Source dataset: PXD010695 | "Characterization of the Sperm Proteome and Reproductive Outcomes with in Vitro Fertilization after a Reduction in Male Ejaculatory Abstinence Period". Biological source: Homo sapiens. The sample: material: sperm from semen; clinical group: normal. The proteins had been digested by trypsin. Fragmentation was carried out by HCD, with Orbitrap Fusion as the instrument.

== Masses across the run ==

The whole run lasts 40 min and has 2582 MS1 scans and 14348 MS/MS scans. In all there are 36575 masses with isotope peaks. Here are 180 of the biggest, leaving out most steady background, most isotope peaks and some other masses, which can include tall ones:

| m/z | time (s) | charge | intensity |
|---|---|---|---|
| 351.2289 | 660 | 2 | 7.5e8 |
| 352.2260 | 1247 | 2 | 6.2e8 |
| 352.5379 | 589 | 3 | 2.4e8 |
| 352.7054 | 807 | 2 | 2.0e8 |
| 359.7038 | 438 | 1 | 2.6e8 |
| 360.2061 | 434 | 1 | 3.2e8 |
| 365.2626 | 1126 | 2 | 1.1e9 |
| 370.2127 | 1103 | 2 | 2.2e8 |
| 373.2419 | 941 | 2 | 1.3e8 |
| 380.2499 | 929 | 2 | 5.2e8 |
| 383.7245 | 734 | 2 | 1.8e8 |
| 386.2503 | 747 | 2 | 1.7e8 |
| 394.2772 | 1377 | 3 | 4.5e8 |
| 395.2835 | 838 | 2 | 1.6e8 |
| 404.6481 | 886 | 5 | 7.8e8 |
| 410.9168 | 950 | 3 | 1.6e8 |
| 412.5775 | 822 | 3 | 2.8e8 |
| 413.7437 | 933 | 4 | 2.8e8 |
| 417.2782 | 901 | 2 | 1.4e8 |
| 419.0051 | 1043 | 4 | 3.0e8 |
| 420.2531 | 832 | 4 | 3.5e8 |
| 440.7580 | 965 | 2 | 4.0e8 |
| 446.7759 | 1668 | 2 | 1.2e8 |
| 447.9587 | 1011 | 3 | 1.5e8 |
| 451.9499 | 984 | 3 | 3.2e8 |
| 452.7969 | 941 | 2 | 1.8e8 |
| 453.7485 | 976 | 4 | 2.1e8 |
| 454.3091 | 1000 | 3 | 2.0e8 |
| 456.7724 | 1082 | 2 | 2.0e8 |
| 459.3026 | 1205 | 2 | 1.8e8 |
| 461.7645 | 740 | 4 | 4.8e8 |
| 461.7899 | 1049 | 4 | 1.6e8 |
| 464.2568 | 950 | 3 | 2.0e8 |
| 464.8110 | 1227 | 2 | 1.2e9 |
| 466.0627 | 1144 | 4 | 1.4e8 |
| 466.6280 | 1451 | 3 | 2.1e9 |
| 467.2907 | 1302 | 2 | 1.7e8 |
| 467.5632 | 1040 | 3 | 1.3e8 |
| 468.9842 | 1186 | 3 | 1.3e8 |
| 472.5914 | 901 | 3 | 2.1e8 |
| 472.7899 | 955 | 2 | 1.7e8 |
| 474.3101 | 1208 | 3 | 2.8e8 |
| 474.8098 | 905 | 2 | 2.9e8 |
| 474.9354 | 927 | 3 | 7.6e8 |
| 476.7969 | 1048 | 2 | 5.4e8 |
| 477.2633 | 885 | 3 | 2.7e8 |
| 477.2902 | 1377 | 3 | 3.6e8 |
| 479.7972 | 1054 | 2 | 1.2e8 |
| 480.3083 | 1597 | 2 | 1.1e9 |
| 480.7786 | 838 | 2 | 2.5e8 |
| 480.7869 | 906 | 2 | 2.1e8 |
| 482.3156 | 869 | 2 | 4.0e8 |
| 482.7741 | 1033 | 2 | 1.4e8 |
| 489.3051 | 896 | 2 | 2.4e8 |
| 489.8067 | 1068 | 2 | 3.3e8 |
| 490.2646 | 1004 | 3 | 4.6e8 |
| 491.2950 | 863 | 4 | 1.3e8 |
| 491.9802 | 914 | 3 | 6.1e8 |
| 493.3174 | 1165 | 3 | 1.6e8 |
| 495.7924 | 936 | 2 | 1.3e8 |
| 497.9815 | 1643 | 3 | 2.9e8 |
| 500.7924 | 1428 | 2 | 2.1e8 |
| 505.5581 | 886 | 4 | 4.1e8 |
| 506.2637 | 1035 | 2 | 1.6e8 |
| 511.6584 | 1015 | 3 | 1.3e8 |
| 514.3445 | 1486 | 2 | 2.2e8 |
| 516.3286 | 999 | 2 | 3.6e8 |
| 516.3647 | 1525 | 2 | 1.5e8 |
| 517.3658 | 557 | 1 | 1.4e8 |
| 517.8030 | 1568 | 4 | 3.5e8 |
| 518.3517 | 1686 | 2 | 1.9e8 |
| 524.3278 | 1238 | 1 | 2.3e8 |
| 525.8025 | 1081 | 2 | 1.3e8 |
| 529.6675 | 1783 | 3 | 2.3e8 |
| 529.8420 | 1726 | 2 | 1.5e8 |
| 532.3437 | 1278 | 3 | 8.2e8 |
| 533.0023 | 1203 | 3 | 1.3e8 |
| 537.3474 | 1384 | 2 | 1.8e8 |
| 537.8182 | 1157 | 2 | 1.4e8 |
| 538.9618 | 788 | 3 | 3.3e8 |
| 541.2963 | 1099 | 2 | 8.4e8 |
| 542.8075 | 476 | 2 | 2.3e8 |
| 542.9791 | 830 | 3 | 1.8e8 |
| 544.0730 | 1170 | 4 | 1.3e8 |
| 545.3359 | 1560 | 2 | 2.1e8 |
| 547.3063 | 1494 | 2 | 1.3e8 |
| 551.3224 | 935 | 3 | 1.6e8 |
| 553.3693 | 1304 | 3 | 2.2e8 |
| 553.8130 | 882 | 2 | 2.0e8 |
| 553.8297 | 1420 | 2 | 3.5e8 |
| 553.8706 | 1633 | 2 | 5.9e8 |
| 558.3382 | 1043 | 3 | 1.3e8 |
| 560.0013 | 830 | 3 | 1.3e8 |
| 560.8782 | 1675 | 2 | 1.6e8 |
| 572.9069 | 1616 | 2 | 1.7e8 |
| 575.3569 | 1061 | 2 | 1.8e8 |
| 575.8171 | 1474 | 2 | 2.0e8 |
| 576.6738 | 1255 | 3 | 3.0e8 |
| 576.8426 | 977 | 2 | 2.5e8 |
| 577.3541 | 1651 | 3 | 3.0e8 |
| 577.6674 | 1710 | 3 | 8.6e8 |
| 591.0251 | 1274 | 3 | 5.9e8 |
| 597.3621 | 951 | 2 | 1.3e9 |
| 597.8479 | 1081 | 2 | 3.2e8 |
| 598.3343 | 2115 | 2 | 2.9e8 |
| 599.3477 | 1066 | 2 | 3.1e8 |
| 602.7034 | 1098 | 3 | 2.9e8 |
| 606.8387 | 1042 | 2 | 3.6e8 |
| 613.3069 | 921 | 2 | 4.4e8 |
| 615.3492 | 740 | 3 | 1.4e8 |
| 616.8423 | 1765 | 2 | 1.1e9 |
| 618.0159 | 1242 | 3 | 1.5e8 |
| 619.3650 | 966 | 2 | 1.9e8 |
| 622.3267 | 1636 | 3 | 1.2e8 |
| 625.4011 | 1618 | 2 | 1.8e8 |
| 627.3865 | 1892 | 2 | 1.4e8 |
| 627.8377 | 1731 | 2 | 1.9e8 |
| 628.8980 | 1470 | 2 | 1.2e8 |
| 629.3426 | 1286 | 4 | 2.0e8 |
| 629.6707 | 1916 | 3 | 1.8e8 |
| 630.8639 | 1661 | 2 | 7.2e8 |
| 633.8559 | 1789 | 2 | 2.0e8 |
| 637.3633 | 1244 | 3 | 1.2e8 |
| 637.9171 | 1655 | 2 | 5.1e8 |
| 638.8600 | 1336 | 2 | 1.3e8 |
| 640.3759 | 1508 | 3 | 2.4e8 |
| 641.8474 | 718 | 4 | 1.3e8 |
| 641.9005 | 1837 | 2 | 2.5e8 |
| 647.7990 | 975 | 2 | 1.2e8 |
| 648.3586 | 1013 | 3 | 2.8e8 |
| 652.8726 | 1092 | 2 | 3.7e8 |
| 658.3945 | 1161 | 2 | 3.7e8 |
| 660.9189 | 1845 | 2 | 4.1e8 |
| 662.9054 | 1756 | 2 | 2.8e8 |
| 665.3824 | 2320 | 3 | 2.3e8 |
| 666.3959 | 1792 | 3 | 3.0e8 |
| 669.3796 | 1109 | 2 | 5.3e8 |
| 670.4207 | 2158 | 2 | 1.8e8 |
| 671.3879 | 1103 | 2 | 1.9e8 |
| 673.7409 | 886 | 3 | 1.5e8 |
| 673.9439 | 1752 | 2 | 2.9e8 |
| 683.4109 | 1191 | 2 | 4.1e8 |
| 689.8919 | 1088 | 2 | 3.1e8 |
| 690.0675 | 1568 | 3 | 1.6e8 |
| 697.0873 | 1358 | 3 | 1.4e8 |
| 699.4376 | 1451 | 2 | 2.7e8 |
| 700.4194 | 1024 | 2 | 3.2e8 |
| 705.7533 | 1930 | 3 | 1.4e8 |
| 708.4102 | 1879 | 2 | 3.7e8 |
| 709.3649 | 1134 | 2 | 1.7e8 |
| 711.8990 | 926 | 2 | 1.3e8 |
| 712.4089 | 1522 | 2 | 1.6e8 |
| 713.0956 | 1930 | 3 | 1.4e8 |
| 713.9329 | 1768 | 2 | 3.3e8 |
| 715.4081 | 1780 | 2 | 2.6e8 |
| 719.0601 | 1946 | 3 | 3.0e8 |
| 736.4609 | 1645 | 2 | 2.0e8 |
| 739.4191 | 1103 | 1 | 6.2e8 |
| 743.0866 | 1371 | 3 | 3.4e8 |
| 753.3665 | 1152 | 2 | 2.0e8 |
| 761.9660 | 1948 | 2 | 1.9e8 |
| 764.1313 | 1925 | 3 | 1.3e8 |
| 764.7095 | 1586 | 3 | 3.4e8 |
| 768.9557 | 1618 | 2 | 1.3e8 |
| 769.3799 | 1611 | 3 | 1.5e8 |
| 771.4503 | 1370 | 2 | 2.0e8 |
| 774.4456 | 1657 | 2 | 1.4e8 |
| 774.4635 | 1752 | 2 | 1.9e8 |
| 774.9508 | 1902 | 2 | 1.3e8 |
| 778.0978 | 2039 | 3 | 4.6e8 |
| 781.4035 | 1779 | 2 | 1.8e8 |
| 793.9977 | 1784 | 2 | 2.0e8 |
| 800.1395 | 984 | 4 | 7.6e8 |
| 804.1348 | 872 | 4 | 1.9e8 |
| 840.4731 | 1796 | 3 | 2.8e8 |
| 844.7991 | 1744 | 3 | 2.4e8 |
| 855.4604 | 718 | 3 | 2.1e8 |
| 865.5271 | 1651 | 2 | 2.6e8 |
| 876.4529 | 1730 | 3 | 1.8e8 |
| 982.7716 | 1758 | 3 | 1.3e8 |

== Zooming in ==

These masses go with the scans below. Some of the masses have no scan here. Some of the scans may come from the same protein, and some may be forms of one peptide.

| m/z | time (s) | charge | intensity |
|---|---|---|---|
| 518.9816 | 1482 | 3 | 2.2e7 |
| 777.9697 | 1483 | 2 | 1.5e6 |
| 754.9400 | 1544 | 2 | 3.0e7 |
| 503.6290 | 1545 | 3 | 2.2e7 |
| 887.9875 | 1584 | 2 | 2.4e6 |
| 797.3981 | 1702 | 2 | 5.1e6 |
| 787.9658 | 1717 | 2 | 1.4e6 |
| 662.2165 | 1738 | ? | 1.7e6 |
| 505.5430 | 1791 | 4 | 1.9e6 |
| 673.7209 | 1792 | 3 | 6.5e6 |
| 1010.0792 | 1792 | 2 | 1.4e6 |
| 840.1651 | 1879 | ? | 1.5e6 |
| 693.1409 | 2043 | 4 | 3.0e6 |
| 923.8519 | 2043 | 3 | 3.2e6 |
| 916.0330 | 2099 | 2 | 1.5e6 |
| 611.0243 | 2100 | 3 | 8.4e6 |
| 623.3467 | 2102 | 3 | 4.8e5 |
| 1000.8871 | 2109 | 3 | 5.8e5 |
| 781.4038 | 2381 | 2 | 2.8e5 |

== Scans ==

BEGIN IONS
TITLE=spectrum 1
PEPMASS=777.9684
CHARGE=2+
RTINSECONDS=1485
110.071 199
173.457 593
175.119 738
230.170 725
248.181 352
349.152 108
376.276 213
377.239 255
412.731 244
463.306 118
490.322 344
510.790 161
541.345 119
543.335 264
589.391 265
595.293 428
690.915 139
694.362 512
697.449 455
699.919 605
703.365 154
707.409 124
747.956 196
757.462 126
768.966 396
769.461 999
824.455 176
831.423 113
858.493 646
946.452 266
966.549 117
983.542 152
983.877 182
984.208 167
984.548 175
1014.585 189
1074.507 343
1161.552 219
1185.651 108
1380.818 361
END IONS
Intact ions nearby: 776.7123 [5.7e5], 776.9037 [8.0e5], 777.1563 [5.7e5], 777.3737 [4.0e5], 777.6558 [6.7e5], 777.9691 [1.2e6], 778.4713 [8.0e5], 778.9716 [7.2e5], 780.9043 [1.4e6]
Possible peptides:
* (+229.16)-FLVGPDGVPLRR (99%)
Fragment ions: 175.119 y1; 230.170 whole tag; 377.239 b1; 490.322 b2; 589.391 b3; 690.915 b11++; 697.449 y6; 768.966 prec-H2O++; 769.461 prec-NH3++; 858.493 b6; 966.549 y9; 1014.585 b8; 1380.818 b11

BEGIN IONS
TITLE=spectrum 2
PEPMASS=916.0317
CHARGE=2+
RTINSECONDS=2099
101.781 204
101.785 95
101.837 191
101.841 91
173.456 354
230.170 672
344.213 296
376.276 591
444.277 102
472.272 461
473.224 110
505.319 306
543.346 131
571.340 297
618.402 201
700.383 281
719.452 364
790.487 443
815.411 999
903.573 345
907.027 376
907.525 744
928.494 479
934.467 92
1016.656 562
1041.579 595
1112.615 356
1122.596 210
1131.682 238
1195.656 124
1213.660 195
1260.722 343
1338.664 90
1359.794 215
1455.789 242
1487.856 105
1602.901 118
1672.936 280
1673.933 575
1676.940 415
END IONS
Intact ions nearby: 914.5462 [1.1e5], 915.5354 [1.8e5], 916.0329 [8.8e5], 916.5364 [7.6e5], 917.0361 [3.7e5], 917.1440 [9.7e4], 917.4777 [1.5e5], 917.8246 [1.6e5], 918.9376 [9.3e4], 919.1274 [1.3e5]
Possible peptides:
* (+229.16)-NQVEDLLATLEK(+229.16) (99%)
Fragment ions: 230.170 whole tag; 344.213 b1; 376.276 y1; 444.277 a2; 472.272 b2; 505.319 y2; 543.346 a3; 571.340 b3; 618.402 y3; 700.383 b4; 719.452 y4; 790.487 y5; 815.411 b5; 903.573 y6; 907.027 prec-H2O++; 907.525 prec-NH3++; 928.494 b6; 1016.656 y7; 1041.579 b7; 1112.615 b8; 1131.682 y8; 1195.656 b9-H2O; 1213.660 b9; 1260.722 y9; 1359.794 y10; 1455.789 b11; 1487.856 y11

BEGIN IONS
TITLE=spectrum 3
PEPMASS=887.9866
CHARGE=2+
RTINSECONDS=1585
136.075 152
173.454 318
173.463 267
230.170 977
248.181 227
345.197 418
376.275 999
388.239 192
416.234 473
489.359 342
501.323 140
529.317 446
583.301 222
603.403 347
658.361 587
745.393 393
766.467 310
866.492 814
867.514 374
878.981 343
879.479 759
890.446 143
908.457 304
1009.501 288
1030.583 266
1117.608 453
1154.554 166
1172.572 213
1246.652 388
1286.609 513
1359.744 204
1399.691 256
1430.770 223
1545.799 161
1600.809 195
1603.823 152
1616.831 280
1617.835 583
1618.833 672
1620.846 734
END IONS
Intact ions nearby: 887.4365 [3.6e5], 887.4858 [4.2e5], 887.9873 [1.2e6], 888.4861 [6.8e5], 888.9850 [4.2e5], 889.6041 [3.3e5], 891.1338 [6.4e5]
Possible peptides:
* (+229.16)-N(+0.98)ALESYTYNIK(+229.16) (99%)
Fragment ions: 136.075 Imm-Y; 230.170 whole tag; 345.197 b1; 376.275 y1; 388.239 a2; 416.234 b2; 489.359 y2; 501.323 a3; 529.317 b3; 603.403 y3; 658.361 b4; 745.393 b5; 766.467 y4; 867.514 y5; 878.981 prec-H2O++; 879.479 prec-NH3++; 890.446 b6-H2O; 908.457 b6; 1009.501 b7; 1030.583 y6; 1117.608 y7; 1154.554 b8-H2O; 1172.572 b8; 1246.652 y8; 1286.609 b9; 1359.744 y9; 1399.691 b10; 1430.770 y10

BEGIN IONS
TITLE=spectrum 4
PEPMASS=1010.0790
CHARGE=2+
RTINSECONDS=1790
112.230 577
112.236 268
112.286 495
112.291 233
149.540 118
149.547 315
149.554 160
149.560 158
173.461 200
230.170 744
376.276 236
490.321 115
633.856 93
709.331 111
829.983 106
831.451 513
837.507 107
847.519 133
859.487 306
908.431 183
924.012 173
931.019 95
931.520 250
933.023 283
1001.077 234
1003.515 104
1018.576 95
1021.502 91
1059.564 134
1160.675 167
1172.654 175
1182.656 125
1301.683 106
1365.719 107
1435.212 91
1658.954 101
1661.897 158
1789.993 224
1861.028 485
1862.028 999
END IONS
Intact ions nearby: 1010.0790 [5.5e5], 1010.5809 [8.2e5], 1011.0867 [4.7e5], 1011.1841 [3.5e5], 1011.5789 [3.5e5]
Possible peptides:
* (+229.16)-MK(+229.16)EIAEAYLGGK(+229.16) plus a sodium ion in place of a proton (+21.982 Da), site not determined (90%)
Fragment ions: 230.170 whole tag; 376.276 y1; 490.321 y3; 829.983 y11++; 837.507 y6; 847.519 b3; 1001.077 prec-H2O++; 1059.564 y8; 1172.654 y9; 1182.656 b6; 1301.683 y10; 1658.954 y11

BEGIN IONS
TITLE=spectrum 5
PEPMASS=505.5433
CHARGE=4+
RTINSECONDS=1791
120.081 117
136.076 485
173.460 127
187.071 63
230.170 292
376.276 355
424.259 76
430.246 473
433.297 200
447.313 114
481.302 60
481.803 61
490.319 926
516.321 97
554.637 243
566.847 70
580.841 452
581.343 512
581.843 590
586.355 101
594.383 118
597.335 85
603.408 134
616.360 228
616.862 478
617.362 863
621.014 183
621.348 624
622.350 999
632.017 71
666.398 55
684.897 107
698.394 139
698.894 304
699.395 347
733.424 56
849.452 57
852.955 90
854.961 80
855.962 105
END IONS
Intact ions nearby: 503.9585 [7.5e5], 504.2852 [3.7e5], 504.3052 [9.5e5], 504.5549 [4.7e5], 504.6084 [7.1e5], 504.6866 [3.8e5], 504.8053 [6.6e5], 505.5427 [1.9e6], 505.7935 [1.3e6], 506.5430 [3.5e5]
Possible peptides: unidentified

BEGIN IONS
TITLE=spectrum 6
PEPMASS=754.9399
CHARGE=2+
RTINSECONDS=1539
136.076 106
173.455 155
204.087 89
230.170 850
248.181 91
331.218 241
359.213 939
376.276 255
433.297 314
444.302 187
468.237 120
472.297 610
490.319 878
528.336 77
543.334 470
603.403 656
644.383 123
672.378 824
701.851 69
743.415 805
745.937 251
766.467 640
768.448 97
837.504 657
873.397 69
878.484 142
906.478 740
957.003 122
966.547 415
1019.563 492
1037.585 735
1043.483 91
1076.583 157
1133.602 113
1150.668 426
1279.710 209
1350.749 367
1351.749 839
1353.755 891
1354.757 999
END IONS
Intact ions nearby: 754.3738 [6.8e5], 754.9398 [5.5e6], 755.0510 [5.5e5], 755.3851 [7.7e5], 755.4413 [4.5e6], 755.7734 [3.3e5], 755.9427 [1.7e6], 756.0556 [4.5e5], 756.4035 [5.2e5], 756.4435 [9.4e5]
Against scan 4, the neutral mass is about 510.28 Da lighter. Shared peaks include scan 4's y1, y3 and y6. Shifted by that mass: that scan's b6 to 672.378 (b4 here).
Possible peptides:
* (+229.16)-EIAEAYLGGK(+229.16) (99%)
Fragment ions: 136.076 Imm-Y; 230.170 whole tag; 331.218 a1; 359.213 b1; 376.276 y1; 433.297 y2; 444.302 a2; 472.297 b2; 490.319 y3; 543.334 b3; 603.403 y4; 644.383 a4; 672.378 b4; 743.415 b5; 745.937 prec-H2O++; 766.467 y5; 837.504 y6; 878.484 a6; 906.478 b6; 966.547 y7; 1019.563 b7; 1037.585 y8; 1076.583 b8; 1133.602 b9; 1150.668 y9

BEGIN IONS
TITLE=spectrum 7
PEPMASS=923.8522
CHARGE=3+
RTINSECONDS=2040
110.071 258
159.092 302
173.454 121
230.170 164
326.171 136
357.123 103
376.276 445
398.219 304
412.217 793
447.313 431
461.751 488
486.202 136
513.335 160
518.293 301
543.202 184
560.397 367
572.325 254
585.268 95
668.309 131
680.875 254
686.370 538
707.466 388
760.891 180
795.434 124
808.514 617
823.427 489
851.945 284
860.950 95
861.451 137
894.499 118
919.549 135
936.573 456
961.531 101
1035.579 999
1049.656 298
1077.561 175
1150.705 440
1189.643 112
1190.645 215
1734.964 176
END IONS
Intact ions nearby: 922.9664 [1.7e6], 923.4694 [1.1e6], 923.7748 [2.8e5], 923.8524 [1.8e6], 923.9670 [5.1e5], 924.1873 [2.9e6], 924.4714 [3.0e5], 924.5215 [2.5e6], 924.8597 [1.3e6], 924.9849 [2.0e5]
Possible peptides:
* (+229.16)-VGADNHVLPLDC(+57.02)VTLQTFLAK(+229.16) (99%)
Fragment ions: 110.071 Imm-H; 230.170 whole tag; 326.171 int. PLD; 376.276 y1; 412.217 b6++; 447.313 y2; 461.751 b7++; 486.202 int. PLDC(+57.02); 518.293 b8++; 560.397 y3; 572.325 b4; 585.268 int. PLDC(+57.02)V; 680.875 b11++; 686.370 b5; 707.466 y4; 760.891 b12++; 795.434 a6; 808.514 y5; 823.427 b6; 851.945 b14-H2O++; 860.950 b14++; 861.451 b14++ isotope; 919.549 y6-NH3; 936.573 y6; 1035.579 b8; 1049.656 y7; 1150.705 y8; 1734.964 y13

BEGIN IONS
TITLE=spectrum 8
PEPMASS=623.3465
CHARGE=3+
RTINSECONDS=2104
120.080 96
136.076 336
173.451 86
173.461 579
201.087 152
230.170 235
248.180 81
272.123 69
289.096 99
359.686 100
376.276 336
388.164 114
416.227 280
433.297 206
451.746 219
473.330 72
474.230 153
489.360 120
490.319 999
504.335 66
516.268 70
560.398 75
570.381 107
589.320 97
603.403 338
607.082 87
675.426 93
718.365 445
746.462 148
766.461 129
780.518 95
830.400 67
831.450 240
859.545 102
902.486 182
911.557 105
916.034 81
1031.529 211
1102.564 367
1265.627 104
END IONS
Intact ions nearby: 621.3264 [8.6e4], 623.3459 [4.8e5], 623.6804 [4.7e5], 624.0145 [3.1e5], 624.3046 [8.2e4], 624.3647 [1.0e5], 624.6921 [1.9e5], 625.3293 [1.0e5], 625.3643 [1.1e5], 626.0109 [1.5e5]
Relative to scan 4, the neutral mass is about 151.13 Da lighter. Recurring here: scan 4's y1 and y3. Moved by the same mass: scan 4's b6 to 1031.529.
Possible peptides:
* (+229.16)-MK(+100.02)EIAEAYLGGK(+229.16) (90%)
Fragment ions: 136.076 Imm-Y; 201.087 int. AE; 230.170 whole tag; 272.123 int. AEA; 359.686 b3++; 376.276 y1; 416.227 b4++; 433.297 y2; 451.746 b5++; 490.319 y3; 516.268 b6++; 589.320 b2; 603.403 y4; 718.365 b3; 766.461 y5; 831.450 b4; 902.486 b5; 1031.529 b6; 1102.564 b7; 1265.627 b8

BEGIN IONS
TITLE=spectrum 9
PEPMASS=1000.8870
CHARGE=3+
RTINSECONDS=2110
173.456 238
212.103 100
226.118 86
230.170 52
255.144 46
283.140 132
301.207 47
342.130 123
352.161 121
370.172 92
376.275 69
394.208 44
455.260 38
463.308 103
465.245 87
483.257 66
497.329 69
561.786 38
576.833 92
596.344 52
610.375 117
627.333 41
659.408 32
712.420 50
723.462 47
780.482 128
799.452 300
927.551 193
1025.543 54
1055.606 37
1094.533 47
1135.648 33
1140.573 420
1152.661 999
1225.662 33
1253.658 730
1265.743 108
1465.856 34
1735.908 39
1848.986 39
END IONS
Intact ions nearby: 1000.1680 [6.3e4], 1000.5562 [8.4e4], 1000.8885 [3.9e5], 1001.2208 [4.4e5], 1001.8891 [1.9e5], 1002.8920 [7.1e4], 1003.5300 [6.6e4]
Possible peptides: no peptide assigned

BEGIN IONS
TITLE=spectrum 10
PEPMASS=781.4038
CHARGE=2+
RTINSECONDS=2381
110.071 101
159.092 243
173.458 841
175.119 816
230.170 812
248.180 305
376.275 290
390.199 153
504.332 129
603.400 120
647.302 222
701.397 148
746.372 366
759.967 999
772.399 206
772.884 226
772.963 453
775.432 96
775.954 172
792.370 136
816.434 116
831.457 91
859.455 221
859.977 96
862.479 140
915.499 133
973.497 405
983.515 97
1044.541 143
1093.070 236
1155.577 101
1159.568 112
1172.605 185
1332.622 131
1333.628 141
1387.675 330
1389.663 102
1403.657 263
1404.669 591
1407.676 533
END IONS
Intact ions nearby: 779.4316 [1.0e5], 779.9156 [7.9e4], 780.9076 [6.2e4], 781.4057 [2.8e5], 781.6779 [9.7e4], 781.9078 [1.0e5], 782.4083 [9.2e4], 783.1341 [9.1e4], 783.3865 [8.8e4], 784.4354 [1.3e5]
Possible peptides:
* (+229.16)-C(+57.02)QEVINWLDR (99%)
Fragment ions: 159.092 Imm-W; 175.119 y1; 230.170 whole tag; 390.199 b1; 647.302 b3; 746.372 b4; 772.399 prec-H2O++; 772.884 prec-NH3++; 816.434 y6; 831.457 a5; 859.455 b5; 915.499 y7; 973.497 b6; 1044.541 y8; 1155.577 y9-NH3; 1159.568 b7; 1172.605 y9; 1387.675 b9

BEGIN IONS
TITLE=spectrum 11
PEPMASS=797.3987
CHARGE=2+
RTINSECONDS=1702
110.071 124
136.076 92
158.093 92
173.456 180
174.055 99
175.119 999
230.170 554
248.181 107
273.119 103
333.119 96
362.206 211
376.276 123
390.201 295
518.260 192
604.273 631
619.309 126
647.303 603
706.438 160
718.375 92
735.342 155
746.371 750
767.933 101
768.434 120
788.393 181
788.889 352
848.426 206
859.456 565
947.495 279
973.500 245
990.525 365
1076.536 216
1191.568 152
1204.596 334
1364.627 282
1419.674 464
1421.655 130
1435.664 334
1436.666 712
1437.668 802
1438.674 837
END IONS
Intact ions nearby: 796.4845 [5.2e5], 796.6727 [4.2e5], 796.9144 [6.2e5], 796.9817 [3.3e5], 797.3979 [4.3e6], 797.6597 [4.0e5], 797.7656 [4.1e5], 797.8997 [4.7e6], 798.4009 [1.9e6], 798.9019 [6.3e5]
Compared with scan 10, the neutral mass is about 31.99 Da heavier. The peaks in common include scan 10's b1, b3, b4, b5, b6 and y1. Shifted by that mass: that scan's b7 to 1191.568, b9 to 1419.674, y6 to 848.426, y7 to 947.495, y8 to 1076.536.
Possible peptides:
* (+229.16)-C(+57.02)QEVINW(+31.99)LDR (90%)
Fragment ions: 158.093 y1-NH3; 175.119 y1; 230.170 whole tag; 273.119 y2-NH3; 333.119 int. NW(+31.99); 362.206 a1; 390.201 b1; 518.260 b2; 604.273 y4-NH3; 619.309 a3; 647.303 b3; 718.375 a4; 735.342 y5; 746.371 b4; 788.393 prec-H2O++; 788.889 prec-NH3++; 848.426 y6; 859.456 b5; 947.495 y7; 973.500 b6; 1076.536 y8; 1191.568 b7; 1204.596 y9; 1419.674 b9

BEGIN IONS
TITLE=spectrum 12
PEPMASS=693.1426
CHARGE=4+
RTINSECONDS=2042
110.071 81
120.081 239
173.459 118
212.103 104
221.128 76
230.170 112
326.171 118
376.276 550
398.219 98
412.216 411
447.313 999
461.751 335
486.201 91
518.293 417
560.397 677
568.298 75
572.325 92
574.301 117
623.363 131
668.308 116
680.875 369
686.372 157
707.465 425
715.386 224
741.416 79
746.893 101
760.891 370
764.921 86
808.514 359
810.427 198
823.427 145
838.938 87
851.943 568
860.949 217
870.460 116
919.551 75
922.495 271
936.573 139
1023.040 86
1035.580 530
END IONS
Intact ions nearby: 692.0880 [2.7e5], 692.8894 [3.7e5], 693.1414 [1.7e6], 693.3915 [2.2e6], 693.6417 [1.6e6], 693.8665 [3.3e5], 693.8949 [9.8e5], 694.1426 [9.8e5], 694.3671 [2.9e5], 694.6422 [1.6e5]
Same neutral mass as scan 7, at another charge and at about the same time. Recurring here: that scan's b12++, b14++, y1, y2, y3, y4, y5 and y6.
Possible peptides:
* (+229.16)-VGADNHVLPLDC(+57.02)VTLQTFLAK(+229.16) (99%)
Fragment ions: 110.071 Imm-H; 120.081 Imm-F; 230.170 whole tag; 326.171 int. PLD; 376.276 y1; 412.216 b6++; 447.313 y2; 461.751 b7++; 486.201 int. PLDC(+57.02); 518.293 b8++; 560.397 y3; 572.325 b4; 623.363 b10++; 680.875 b11++; 686.372 b5; 707.465 y4; 760.891 b12++; 808.514 y5; 810.427 b13++; 823.427 b6; 851.943 b14-H2O++; 860.949 b14++; 919.551 y6-NH3; 922.495 b7; 936.573 y6; 1023.040 b17-H2O++; 1035.580 b8

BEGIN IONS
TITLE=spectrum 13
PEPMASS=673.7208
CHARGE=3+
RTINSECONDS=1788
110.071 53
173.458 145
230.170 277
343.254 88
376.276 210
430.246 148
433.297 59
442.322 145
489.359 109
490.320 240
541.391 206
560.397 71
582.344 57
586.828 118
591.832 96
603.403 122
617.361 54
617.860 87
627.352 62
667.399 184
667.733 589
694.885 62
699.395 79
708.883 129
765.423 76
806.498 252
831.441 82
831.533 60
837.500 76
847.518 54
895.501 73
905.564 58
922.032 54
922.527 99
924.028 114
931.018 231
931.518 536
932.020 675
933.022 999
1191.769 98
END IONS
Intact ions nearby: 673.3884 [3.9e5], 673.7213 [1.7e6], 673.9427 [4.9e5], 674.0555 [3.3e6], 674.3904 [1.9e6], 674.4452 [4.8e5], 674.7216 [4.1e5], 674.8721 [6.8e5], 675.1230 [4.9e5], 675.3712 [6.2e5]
The same neutral mass as scan 4, in a different charge state and at about the same time. Recurring here: scan 4's b3, y1, y3 and y6.
Possible peptides:
* (+229.16)-MK(+229.16)EIAEAYLGGK(+229.16) + a sodium ion in place of a proton (+21.982 Da) (site open) (90%)
Fragment ions: 230.170 whole tag; 376.276 y1; 433.297 y2; 490.320 y3; 586.828 y9++; 591.832 b6++; 603.403 y4; 627.352 b7++; 708.883 b8++; 765.423 b9++; 837.500 y6; 847.518 b3

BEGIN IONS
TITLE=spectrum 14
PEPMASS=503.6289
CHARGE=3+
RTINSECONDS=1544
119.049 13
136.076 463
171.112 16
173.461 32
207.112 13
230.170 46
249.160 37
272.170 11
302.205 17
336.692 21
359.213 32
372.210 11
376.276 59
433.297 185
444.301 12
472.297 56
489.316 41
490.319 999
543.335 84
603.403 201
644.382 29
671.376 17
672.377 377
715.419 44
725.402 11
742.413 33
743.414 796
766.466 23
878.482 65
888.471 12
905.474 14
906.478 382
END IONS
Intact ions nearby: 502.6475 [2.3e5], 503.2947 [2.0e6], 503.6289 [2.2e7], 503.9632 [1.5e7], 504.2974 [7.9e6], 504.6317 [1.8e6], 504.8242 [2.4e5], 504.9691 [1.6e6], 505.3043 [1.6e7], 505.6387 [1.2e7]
Same neutral mass as scan 6, at another charge and at about the same time. Shared peaks include that scan's b4, b5, b6, y1, y2, y3, y4 and y5.
Possible peptides:
* (+229.16)-EIAEAYLGGK(+229.16) (99%)
Fragment ions: 136.076 Imm-Y; 171.112 int. LG; 230.170 whole tag; 302.205 y4++; 359.213 b1; 376.276 y1; 433.297 y2; 444.301 a2; 472.297 b2; 490.319 y3; 543.335 b3; 603.403 y4; 644.382 a4; 672.377 b4; 715.419 a5; 725.402 b5-H2O; 743.414 b5; 766.466 y5; 878.482 a6; 888.471 b6-H2O; 906.478 b6

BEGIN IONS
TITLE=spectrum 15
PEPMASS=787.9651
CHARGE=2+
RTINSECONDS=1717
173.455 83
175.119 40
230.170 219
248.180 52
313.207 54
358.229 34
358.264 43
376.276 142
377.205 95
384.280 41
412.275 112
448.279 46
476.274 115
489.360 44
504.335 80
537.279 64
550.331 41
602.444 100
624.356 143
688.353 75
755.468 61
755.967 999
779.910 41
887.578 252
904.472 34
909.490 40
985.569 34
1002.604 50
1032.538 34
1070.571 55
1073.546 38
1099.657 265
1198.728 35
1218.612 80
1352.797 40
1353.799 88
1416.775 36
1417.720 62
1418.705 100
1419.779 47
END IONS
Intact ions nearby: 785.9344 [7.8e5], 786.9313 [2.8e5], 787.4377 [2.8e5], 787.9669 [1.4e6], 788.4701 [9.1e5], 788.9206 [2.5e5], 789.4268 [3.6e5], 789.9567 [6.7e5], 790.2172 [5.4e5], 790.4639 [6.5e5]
Possible peptides:
* (+229.16)-M(+15.99)VPN(+0.98)GLDILK(+229.16) (99%)
Fragment ions: 230.170 whole tag; 358.264 y1-H2O; 376.276 y1; 377.205 b1; 412.275 b2-CH4SO; 448.279 a2; 476.274 b2; 489.360 y2; 550.331 y8++; 602.444 y3; 624.356 b4-CH4SO; 688.353 b4; 755.967 prec-CH4SO++; 887.578 y6; 909.490 b7-CH4SO; 985.569 y7-NH3; 1002.604 y7; 1099.657 y8; 1198.728 y9

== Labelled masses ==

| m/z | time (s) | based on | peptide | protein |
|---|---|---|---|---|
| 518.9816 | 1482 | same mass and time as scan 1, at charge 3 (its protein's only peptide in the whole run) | (+229.16)-FLVGPDGVPLRR | GPX1 (rests on one peptide) |
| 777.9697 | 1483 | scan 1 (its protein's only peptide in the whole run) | (+229.16)-FLVGPDGVPLRR | GPX1 (rests on one peptide) |
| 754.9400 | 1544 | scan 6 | (+229.16)-EIAEAYLGGK(+229.16) | HSPA2 |
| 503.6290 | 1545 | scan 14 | (+229.16)-EIAEAYLGGK(+229.16) | HSPA2 |
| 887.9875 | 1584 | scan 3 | (+229.16)-N(+0.98)ALESYTYNIK(+229.16) | HSPA2 |
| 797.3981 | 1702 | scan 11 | (+229.16)-C(+57.02)QEVINW(+31.99)LDR | HSPA2 |
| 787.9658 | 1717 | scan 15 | (+229.16)-M(+15.99)VPN(+0.98)GLDILK(+229.16) | AGL |
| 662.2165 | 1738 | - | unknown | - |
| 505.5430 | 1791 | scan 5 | unknown | - |
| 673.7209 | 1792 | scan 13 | (+229.16)-MK(+229.16)EIAEAYLGGK(+229.16) with a sodium ion in place of a proton (+21.982 Da) (unlocalised) | HSPA2 |
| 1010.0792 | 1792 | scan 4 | (+229.16)-MK(+229.16)EIAEAYLGGK(+229.16) and a sodium ion in place of a proton (+21.982 Da), position not fixed by the fragments | HSPA2 |
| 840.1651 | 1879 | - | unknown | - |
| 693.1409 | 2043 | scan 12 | (+229.16)-VGADNHVLPLDC(+57.02)VTLQTFLAK(+229.16) | AGL |
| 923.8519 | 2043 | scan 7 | (+229.16)-VGADNHVLPLDC(+57.02)VTLQTFLAK(+229.16) | AGL |
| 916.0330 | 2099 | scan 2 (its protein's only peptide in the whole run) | (+229.16)-NQVEDLLATLEK(+229.16) | NCSTN (rests on one peptide) |
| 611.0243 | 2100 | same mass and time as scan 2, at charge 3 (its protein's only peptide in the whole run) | (+229.16)-NQVEDLLATLEK(+229.16) | NCSTN (rests on one peptide) |
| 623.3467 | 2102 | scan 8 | (+229.16)-MK(+100.02)EIAEAYLGGK(+229.16) | HSPA2 |
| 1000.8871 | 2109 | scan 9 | unknown | - |
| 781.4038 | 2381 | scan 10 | (+229.16)-C(+57.02)QEVINWLDR | HSPA2 |

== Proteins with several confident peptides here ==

- Scans 3, 4, 6, 8, 10, 11, 13 and 14: 4 peptides of Heat shock-related 70 kDa protein 2 (HSPA2, P54652). These scans cover residues 128-139, 543-553 and 577-586 of its 639 residues.
- Scans 7, 12 and 15: 2 peptides of Glycogen debranching enzyme (AGL, P35573). These scans cover residues 115-135 and 1167-1176 of its 1532 residues.